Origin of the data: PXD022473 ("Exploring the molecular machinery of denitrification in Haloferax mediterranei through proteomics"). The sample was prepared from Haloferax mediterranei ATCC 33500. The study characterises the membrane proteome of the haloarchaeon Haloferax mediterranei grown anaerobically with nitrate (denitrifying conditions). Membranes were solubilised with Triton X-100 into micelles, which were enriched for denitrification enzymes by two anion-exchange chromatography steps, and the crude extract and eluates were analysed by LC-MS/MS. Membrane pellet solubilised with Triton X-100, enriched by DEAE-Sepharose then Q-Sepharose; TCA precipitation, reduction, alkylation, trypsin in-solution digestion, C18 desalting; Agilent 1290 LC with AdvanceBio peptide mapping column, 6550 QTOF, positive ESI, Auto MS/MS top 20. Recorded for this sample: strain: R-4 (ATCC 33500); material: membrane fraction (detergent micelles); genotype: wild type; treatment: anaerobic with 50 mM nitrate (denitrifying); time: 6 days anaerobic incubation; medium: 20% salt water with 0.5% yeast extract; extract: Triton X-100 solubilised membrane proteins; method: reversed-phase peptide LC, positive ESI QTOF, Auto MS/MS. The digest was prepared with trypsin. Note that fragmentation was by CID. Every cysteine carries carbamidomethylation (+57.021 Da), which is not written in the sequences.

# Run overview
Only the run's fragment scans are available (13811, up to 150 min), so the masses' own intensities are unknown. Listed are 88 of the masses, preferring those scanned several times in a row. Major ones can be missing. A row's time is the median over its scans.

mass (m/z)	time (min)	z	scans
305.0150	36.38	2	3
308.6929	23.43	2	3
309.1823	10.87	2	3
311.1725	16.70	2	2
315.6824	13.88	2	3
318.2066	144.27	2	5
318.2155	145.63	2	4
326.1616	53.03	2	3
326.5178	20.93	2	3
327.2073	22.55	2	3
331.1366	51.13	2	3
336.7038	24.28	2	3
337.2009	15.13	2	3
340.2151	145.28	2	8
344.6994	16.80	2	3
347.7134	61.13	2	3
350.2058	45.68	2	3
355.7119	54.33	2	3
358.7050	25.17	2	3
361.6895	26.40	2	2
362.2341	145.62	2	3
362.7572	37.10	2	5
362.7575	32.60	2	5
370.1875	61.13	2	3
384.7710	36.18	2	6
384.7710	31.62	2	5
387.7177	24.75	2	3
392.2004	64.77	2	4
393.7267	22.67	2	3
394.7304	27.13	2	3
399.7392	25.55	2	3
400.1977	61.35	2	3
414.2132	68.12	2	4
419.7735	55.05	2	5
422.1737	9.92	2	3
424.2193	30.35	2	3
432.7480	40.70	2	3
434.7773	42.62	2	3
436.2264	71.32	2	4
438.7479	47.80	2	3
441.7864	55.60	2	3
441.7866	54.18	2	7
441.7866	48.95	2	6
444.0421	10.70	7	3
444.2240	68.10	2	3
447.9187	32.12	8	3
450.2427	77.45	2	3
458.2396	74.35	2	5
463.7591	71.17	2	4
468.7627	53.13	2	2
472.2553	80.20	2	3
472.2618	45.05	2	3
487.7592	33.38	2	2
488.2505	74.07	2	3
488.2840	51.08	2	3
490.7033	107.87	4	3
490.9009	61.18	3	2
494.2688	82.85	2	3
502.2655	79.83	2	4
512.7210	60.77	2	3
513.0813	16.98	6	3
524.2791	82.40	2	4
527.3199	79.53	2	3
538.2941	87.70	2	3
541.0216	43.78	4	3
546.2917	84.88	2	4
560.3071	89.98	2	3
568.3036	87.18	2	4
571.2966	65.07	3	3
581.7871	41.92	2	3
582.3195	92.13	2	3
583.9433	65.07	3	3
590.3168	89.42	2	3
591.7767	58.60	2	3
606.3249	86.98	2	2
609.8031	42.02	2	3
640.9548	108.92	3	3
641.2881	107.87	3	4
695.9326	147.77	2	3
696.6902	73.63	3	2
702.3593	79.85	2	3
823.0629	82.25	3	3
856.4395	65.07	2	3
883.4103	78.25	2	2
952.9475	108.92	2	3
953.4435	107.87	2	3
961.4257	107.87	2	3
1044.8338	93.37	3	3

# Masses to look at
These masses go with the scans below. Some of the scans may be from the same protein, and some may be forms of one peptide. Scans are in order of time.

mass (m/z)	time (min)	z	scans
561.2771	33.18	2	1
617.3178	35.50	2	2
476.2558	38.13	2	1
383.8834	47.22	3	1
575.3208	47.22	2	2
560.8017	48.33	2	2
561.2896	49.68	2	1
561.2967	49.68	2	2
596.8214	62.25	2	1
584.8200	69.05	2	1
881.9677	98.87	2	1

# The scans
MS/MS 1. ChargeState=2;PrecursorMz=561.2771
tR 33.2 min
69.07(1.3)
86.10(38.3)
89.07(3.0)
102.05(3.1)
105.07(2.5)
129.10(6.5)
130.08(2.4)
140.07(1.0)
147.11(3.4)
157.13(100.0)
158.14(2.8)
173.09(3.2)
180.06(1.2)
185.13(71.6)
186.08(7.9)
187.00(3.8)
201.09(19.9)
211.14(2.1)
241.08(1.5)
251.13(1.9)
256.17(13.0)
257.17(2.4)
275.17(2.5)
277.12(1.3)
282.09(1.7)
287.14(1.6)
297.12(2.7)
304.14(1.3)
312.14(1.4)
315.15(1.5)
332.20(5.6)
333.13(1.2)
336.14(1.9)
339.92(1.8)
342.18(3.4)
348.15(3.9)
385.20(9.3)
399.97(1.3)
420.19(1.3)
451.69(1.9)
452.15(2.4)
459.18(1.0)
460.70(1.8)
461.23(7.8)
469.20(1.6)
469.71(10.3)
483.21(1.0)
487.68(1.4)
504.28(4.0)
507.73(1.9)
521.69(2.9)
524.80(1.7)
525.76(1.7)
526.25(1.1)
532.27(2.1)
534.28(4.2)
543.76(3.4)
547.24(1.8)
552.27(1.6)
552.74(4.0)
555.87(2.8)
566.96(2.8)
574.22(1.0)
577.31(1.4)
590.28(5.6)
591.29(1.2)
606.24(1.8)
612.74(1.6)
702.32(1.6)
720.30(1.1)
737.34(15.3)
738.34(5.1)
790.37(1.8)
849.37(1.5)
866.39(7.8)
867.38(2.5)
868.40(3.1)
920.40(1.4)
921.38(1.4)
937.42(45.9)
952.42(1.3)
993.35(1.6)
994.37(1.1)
Assigned peaks:
  275.17 y2+ +QK
  332.20 y3+ +G
  461.23 y4+ +E
  590.28 y5+ +E
  737.34 y6+ +F
  866.39 y7+ +E
  937.42 y8+ +A
  525.76 y9++ +I
  185.13 b2+ +AI
  256.17 b3+ +A
  385.20 b4+ +E
  532.27 b5+ +F
  790.37 b7+ +EE
  130.08 y1-NH3+
  720.30 y6-NH3+
  849.37 y7-NH3+
  920.40 y8-NH3+
  460.70 y8-NH3++
  157.13 a2+
  504.28 a5+
  552.27 prec-H2O++
  173.09 int(AE-CO)
  201.09 int(AE)
  277.12 int(EF)
  348.15 int(AEF)
  86.10 immonium L/I
Candidates, best first: {"AIAEFEEGQK": 0.99}
Protein: Large ribosomal subunit protein eL21 (rpl21R, I3R877)

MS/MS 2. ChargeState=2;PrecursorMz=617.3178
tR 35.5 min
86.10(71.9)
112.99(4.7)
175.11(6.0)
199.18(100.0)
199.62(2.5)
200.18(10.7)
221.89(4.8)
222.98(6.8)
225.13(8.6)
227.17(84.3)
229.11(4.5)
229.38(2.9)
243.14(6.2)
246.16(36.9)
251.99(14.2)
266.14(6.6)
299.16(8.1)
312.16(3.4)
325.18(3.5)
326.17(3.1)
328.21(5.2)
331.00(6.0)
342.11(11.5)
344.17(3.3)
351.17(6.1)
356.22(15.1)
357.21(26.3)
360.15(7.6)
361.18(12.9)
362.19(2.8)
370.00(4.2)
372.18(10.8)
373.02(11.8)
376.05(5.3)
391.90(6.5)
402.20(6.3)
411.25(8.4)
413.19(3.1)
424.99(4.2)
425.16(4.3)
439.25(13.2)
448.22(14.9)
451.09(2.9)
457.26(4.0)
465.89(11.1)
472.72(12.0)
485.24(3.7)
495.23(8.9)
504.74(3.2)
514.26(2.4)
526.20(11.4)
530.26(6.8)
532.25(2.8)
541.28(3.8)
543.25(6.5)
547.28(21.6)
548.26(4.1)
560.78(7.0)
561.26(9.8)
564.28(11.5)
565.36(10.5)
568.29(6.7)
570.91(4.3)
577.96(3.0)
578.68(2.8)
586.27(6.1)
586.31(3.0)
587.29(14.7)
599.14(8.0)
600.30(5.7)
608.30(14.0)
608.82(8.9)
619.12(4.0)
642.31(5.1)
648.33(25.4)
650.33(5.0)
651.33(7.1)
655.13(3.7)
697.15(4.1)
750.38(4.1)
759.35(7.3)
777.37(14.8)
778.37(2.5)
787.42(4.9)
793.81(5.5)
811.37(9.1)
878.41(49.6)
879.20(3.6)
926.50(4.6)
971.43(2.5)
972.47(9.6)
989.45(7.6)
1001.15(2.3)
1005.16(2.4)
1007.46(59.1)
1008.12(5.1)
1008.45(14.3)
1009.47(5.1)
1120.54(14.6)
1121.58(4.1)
Assigned peaks:
  246.16 y2+ +AR
  361.18 y3+ +D
  448.22 y4+ +S
  547.28 y5+ +V
  648.33 y6+ +T
  777.37 y7+ +E
  878.41 y8+ +T
  1007.46 y9+ +E
  1120.54 y10+ +L
  560.78 y10++
  227.17 b2+ +LL
  356.22 b3+ +E
  457.26 b4+ +T
  586.31 b5+ +E
  530.26 y5-NH3+
  989.45 y9-H2O+
  495.23 y9-H2O++
  439.25 b4-H2O+
  568.29 b5-H2O+
  199.18 a2+
  608.30 prec-H2O++
  243.14 int(LE)
  86.10 immonium L/I
Candidates, best first: {"LLETETVSDAR": 0.99}
Protein: SHOCT domain-containing protein (HFX_0639, I3R2A3)

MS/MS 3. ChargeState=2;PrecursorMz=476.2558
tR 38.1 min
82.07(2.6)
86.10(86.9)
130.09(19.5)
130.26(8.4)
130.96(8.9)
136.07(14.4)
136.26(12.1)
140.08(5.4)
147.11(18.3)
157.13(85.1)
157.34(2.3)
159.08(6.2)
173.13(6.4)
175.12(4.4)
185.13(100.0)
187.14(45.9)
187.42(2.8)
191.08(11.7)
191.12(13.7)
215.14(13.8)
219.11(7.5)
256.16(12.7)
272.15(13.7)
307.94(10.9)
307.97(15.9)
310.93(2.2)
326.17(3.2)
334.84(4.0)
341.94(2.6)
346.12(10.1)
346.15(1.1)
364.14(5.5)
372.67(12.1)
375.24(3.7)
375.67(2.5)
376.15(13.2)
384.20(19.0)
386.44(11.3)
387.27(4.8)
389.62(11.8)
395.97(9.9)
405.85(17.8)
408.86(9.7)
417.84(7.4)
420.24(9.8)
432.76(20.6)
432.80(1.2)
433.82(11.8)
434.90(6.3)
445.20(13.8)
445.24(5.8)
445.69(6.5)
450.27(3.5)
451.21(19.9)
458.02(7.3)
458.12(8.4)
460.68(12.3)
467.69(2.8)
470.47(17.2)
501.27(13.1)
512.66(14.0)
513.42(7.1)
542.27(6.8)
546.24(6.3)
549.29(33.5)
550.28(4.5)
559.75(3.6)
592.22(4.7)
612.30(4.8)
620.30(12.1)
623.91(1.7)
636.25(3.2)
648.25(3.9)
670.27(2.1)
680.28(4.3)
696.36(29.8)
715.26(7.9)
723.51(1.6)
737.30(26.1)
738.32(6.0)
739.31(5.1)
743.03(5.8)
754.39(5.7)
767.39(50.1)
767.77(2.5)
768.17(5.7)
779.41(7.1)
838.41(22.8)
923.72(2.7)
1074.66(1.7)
Assigned peaks: none
Candidates, best first: unknown

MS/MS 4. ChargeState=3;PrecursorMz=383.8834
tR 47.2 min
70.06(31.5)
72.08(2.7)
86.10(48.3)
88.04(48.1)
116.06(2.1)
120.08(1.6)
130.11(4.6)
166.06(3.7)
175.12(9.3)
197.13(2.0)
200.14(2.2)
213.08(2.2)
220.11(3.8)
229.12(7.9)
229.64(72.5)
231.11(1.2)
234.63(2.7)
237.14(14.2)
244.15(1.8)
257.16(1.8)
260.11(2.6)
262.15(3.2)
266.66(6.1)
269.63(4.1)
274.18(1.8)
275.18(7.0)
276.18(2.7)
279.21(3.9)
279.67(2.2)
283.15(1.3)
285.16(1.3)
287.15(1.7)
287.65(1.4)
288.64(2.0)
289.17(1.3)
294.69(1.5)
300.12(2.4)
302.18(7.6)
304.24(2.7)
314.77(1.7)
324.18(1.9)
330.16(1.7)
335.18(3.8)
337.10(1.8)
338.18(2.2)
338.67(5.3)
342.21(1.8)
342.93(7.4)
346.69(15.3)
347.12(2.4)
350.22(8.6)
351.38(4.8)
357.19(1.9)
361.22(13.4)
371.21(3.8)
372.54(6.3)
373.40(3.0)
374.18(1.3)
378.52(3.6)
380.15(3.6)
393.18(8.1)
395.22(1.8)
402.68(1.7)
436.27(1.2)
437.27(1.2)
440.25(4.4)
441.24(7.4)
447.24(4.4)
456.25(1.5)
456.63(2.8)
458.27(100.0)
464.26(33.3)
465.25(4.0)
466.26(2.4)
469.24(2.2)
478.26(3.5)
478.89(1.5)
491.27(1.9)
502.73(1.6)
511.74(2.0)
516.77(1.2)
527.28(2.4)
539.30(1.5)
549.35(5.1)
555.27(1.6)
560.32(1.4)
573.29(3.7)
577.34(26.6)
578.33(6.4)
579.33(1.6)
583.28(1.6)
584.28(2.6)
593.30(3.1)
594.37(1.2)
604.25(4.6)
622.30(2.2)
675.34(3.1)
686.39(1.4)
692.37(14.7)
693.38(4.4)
Assigned peaks:
  175.12 y1+ +R
  361.22 y3+ +SV
  458.27 y4+ +P
  229.64 y4++
  573.29 y5+ +D
  287.15 y5++
  686.39 y6+ +L
  237.14 b2+ +VH
  350.22 b3+ +L
  464.26 b4+ +N
  577.34 b5+ +L
  289.17 b5++
  692.37 b6+ +D
  346.69 b6++
  395.22 b7++ +P
  257.16 y2-NH3+
  441.24 y4-NH3+
  335.18 y6-NH3++
  447.24 b4-NH3+
  560.32 b5-NH3+
  675.34 b6-NH3+
  338.18 b6-NH3++
  549.35 a5+
  229.12 int(LD)
  300.12 int(DPS)
  456.25 int(LNLD)
  70.06 immonium P
  72.08 immonium V
  86.10 immonium L/I
  88.04 immonium D
Candidates, best first: {"VHLNLDPSVR": 0.99}
Protein: Large ribosomal subunit protein eL21 (rpl21R, I3R877)

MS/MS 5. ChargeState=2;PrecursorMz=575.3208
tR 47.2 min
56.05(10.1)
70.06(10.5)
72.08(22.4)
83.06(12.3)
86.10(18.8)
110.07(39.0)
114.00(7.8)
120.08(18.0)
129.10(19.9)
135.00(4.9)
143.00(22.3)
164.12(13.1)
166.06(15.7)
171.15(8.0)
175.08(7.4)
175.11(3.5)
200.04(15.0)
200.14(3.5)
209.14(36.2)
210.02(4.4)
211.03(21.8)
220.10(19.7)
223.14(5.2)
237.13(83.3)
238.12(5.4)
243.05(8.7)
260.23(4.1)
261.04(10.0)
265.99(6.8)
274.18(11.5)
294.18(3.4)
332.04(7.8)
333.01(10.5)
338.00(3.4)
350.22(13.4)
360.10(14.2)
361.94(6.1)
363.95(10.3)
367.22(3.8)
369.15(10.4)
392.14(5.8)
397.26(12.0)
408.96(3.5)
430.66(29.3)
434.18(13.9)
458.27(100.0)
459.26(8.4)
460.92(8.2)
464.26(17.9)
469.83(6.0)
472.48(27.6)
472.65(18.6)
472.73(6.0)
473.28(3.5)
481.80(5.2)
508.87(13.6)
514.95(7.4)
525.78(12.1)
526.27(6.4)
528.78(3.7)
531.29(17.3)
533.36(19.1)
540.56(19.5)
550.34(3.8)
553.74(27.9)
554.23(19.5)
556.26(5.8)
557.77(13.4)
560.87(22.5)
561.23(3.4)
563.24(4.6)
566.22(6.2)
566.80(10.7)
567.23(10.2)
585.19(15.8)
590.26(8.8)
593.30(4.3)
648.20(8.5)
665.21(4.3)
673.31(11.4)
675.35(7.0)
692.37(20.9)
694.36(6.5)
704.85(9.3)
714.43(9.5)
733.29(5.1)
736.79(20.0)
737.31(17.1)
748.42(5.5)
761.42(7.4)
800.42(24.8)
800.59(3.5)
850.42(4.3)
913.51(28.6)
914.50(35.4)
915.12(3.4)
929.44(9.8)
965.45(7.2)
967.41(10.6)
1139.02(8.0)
Same neutral mass as scan 4, at another charge and at about the same time. Shared peaks include scan 4's b2+, b3+, b4+, b6+ and y4+.
Assigned peaks:
  274.18 y2+ +VR
  458.27 y4+ +PS
  800.42 y7+ +NLD
  913.51 y8+ +L
  525.78 y9++ +H
  237.13 b2+ +VH
  350.22 b3+ +L
  464.26 b4+ +N
  692.37 b6+ +LD
  675.35 b6-NH3+
  209.14 a2+
  566.80 prec-NH3++
  70.06 immonium P
  72.08 immonium V
  86.10 immonium L/I
  110.07 immonium H
Candidates, best first: {"VHLNLDPSVR": 0.99}
Protein: Large ribosomal subunit protein eL21 (rpl21R, I3R877)

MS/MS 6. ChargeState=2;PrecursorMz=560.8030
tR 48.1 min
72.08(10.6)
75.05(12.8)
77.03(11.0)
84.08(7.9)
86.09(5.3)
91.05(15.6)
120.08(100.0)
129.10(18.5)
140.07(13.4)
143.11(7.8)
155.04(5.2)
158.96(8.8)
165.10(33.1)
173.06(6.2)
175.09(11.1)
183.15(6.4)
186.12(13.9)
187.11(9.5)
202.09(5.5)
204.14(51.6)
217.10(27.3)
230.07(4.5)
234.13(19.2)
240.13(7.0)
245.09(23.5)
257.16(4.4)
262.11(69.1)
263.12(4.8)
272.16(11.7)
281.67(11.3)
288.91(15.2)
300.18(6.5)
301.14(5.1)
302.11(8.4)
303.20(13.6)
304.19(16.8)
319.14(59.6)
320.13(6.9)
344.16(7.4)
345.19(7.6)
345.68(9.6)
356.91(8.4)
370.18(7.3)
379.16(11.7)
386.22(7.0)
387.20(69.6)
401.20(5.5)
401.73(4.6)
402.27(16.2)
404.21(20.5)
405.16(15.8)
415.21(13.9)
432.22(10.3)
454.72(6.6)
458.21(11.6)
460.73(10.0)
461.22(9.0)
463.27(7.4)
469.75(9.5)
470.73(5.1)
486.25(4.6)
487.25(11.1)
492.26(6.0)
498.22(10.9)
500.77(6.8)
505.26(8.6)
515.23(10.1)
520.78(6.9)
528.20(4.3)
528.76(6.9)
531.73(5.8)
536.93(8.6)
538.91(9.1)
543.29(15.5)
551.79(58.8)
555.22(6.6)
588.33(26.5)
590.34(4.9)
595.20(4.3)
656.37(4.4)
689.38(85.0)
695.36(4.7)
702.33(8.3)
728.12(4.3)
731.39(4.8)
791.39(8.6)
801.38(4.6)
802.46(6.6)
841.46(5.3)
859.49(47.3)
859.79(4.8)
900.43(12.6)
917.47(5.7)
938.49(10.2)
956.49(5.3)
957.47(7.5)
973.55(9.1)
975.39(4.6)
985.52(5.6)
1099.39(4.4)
Assigned peaks:
  204.14 y2+ +GK
  303.20 y3+ +V
  402.27 y4+ +V
  588.33 y6+ +GE
  689.38 y7+ +T
  345.19 y7++
  802.46 y8+ +L
  859.49 y9+ +G
  973.55 y10+ +N
  262.11 b2+ +FN
  319.14 b3+ +G
  432.22 b4+ +L
  917.47 b9+
  187.11 y2-NH3+
  841.46 y9-H2O+
  245.09 b2-NH3+
  302.11 b3-NH3+
  801.38 b8-NH3+
  956.49 b10-H2O+
  957.47 b10-NH3+
  551.79 prec-H2O++
  401.20 int(LTGE)
  72.08 immonium V
  84.08 immonium K-NH3
  86.09 immonium L/I
  120.08 immonium F
Candidates, best first: {"FNGLTGEVVGK": 0.99}
Protein: Large ribosomal subunit protein eL21 (rpl21R, I3R877)

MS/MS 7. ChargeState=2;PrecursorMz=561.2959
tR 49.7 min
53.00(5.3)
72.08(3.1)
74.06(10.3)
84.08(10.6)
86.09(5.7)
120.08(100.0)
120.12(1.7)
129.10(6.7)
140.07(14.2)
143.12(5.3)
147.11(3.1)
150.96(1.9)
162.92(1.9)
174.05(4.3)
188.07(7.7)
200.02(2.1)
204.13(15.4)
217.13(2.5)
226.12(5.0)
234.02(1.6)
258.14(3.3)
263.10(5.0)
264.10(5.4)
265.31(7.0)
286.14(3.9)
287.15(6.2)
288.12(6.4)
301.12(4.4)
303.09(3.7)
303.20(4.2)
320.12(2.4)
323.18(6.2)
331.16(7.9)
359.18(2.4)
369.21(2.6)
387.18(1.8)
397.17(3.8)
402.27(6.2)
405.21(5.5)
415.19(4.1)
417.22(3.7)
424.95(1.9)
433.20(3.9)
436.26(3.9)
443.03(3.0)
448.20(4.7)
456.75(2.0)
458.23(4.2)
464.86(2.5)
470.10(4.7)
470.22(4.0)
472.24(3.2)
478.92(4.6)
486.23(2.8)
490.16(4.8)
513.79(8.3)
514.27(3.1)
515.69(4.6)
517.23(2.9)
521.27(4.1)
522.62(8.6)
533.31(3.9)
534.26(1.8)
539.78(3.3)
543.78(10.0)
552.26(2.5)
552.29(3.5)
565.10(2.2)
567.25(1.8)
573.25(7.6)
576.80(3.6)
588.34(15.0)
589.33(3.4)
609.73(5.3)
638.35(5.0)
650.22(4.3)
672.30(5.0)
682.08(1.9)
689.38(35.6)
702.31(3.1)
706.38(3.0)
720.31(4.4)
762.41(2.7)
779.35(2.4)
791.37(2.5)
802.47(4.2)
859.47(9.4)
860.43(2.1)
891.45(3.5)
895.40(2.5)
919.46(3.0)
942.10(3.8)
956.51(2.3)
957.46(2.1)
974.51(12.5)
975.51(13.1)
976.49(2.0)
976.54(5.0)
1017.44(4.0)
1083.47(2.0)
Against scan 6, the neutral mass is about 0.99 Da heavier. The peaks in common include scan 6's y2+, y4+, y6+, y7+, y8+ and y9+. Moved by the same mass: scan 6's b4+ to 433.20, y10+ to 974.51.
Assigned peaks:
  147.11 y1+ +K
  204.13 y2+ +G
  402.27 y4+ +VV
  588.34 y6+ +GE
  689.38 y7+ +T
  802.47 y8+ +L
  859.47 y9+ +G
  974.51 y10+ +N[Deamidated]
  320.12 b3+ +FN[Deamidated]G
  433.20 b4+ +L
  534.26 b5+ +T
  720.31 b7+ +GE
  129.10 y1-H2O+
  956.51 y10-H2O+
  303.09 b3-NH3+
  415.19 b4-H2O+
  517.23 b5-NH3+
  702.31 b7-H2O+
  957.46 b10-H2O+
  405.21 a4+
  552.29 prec-H2O++
  286.14 int(N[Deamidated]GL)
  288.12 int(TGE)
  72.08 immonium V
  74.06 immonium T
  84.08 immonium K-NH3
  120.08 immonium F
  975.51 y10+ 13C
Candidates, best first: {"FN[Deamidated]GLTGEVVGK": 0.99}
Protein: Large ribosomal subunit protein eL21 (rpl21R, I3R877)

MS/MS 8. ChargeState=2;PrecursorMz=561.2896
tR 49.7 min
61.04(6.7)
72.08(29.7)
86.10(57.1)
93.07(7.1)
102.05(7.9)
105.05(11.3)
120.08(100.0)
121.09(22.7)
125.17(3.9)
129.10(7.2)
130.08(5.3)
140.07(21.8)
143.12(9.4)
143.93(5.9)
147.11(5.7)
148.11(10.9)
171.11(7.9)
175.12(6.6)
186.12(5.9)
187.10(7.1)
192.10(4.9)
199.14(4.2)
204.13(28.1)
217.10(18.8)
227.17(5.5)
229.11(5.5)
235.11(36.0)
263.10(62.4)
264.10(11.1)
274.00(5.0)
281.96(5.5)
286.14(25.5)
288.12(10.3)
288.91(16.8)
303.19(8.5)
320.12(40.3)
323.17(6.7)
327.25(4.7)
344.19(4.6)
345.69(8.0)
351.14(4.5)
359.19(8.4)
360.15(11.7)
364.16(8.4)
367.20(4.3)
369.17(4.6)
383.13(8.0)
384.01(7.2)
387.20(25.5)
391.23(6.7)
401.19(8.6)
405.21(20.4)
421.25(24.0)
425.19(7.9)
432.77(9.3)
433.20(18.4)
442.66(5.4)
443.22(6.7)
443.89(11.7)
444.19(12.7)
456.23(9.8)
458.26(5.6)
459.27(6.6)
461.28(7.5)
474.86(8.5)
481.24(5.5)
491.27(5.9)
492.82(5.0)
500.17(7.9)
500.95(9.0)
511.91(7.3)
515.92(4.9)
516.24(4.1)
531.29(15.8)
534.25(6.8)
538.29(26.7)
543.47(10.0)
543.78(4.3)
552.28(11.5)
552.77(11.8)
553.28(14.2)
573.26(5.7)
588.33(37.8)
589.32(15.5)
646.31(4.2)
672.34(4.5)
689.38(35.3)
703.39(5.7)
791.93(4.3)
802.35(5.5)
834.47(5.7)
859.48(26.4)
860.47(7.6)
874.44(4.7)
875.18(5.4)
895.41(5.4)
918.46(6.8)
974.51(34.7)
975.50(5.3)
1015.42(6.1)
Same precursor as scan 7 and at about the same time. Recurring here: that scan's b4+, b5+, y1+, y2+, y6+, y7+, y9+ and y10+.
Assigned peaks:
  147.11 y1+ +K
  204.13 y2+ +G
  588.33 y6+
  689.38 y7+ +T
  859.48 y9+ +GL
  974.51 y10+ +N[Deamidated]
  263.10 b2+ +FN[Deamidated]
  320.12 b3+ +G
  433.20 b4+ +L
  534.25 b5+ +T
  918.46 b9+
  129.10 y1-H2O+
  130.08 y1-NH3+
  421.25 y9-H2O++
  516.24 b5-H2O+
  573.26 b6-H2O+
  802.35 b8-NH3+
  235.11 a2+
  405.21 a4+
  143.12 int(GL-CO)
  171.11 int(GL)
  286.14 int(N[Deamidated]GL)
  288.12 int(TGE)
  72.08 immonium V
  86.10 immonium L/I
  102.05 immonium E
  120.08 immonium F
Candidates, best first: {"FN[Deamidated]GLTGEVVGK": 0.90}
Protein: Large ribosomal subunit protein eL21 (rpl21R, I3R877)

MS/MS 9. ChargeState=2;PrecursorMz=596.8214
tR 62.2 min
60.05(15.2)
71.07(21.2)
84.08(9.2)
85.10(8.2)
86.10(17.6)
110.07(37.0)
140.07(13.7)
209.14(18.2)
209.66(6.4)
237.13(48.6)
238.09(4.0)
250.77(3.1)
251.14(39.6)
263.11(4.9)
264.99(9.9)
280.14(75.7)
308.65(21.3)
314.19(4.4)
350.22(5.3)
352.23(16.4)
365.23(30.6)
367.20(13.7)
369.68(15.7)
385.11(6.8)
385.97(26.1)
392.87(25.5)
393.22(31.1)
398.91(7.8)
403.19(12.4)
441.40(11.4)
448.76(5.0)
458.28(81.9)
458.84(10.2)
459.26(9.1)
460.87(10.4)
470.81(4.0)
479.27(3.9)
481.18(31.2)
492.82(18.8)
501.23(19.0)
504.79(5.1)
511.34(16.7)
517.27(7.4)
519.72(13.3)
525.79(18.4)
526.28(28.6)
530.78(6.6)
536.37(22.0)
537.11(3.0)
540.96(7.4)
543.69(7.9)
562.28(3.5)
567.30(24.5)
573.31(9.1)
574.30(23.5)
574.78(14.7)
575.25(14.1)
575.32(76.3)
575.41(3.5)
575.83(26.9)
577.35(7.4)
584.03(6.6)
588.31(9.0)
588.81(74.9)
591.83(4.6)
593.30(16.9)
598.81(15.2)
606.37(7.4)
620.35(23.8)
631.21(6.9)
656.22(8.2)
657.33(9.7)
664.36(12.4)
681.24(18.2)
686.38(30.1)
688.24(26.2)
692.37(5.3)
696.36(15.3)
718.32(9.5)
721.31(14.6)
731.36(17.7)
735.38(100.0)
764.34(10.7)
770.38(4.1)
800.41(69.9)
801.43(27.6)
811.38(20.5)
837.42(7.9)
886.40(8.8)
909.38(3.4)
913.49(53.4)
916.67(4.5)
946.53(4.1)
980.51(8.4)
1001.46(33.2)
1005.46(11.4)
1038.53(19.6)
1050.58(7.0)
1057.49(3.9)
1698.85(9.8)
Relative to scan 4, the neutral mass is about 43.00 Da heavier. Recurring here: that scan's y4+ and y6+. Moved by the same mass: that scan's b2+ to 280.14, b3+ to 393.22, b5+ to 620.35, b6+ to 735.38.
Assigned peaks:
  458.28 y4+
  573.31 y5+ +D
  686.38 y6+ +L
  800.41 y7+ +N
  913.49 y8+ +L
  1050.58 y9+ +H
  525.79 y9++
  280.14 b2+ +[Carbamyl]-VH
  393.22 b3+ +L
  620.35 b5+ +NL
  735.38 b6+ +D
  517.27 y9-NH3++
  365.23 a3+
  588.31 prec-NH3++
  86.10 immonium L/I
  110.07 immonium H
Candidates, best first: {"[Carbamyl]-VHLNLDPSVR": 0.80}
Protein: Large ribosomal subunit protein eL21 (rpl21R, I3R877), if the peptide is right

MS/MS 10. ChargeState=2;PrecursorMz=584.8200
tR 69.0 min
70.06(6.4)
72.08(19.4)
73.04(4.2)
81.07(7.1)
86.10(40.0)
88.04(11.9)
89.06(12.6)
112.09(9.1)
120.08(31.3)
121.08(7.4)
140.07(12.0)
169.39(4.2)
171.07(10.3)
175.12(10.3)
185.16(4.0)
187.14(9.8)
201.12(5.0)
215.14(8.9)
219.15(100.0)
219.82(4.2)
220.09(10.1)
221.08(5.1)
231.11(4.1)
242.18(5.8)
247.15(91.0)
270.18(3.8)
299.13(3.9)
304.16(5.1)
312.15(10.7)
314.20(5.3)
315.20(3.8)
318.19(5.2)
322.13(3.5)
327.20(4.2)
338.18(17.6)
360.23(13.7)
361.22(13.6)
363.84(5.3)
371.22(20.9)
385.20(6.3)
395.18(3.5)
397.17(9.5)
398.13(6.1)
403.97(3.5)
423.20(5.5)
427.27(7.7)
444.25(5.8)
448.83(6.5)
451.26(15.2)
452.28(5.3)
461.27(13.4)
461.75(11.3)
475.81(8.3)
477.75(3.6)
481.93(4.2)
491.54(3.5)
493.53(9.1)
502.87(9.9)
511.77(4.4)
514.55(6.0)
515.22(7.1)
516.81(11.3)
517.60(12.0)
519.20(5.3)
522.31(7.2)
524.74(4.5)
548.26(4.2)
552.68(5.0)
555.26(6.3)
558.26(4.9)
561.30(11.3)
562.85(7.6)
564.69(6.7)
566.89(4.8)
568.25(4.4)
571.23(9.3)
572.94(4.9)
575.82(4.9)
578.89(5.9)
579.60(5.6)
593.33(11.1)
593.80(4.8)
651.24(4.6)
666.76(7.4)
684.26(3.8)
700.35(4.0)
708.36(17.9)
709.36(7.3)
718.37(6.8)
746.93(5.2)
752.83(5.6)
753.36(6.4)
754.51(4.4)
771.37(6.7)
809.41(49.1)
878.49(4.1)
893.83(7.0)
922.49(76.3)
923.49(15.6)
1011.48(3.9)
Assigned peaks:
  175.12 y1+ +R
  338.18 y2+ +Y
  451.26 y3+ +L
  593.33 y5+ +AA
  708.36 y6+ +D
  809.41 y7+ +T
  922.49 y8+ +I
  461.75 y8++
  247.15 b2+ +FV
  360.23 b3+ +I
  461.27 b4+ +T
  718.37 b7+ +DAA
  219.15 a2+
  575.82 prec-H2O++
  215.14 int(IT)
  314.20 int(VIT)
  72.08 immonium V
  86.10 immonium L/I
  88.04 immonium D
  112.09 immonium R-NH3
  120.08 immonium F
Candidates, best first: {"FVITDAALYR": 0.99}
Protein: PH domain-containing protein (HFX_1272, I3R425)

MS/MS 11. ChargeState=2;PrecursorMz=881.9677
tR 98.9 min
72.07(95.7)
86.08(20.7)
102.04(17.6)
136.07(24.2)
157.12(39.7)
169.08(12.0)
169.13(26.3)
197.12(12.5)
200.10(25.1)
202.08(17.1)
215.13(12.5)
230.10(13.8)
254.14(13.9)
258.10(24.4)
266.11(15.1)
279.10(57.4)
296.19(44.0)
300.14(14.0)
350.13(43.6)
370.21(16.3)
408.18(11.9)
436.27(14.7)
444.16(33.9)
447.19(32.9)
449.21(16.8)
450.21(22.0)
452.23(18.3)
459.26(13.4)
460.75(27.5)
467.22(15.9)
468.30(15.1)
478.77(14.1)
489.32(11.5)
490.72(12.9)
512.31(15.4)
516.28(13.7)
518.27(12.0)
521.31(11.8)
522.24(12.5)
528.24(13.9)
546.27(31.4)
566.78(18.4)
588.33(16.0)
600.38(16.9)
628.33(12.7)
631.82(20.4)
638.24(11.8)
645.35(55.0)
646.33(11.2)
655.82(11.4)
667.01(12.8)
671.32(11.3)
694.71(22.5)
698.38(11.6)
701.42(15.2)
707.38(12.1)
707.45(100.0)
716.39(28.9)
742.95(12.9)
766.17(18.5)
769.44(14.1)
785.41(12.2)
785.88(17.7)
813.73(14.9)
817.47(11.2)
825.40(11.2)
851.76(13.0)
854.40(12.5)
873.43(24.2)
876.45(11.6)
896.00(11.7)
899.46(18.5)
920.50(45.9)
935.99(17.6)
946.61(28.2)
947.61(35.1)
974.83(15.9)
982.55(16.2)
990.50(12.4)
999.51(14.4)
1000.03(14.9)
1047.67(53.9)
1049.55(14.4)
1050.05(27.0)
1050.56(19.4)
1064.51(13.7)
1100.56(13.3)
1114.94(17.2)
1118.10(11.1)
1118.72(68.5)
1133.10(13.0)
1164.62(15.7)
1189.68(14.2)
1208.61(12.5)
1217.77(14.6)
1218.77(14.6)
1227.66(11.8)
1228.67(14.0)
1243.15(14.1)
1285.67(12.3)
Assigned peaks: none
Candidates, best first: no reliable match

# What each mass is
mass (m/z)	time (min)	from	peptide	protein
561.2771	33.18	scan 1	AIAEFEEGQK	rpl21R
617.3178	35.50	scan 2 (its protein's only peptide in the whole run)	LLETETVSDAR	SHOCT domain-containing protein (I3R2A3) (rests on one peptide)
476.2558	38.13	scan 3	unknown	-
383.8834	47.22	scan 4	VHLNLDPSVR	rpl21R
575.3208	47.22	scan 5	VHLNLDPSVR	rpl21R
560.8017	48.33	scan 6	FNGLTGEVVGK	rpl21R
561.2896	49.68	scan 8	FN[Deamidated]GLTGEVVGK	rpl21R
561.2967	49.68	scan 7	FN[Deamidated]GLTGEVVGK	rpl21R
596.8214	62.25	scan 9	[Carbamyl]-VHLNLDPSVR (uncertain)	rpl21R, if the peptide is right
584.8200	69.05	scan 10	FVITDAALYR	PH domain-containing protein (I3R425)
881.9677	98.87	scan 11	unknown	-

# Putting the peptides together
- Scans 1, 4, 5, 6, 7 and 8: 3 peptides of Large ribosomal subunit protein eL21 (rpl21R, I3R877). These scans cover residues 30-49 and 57-67 of its 96 residues. Scan 9 may belong here too.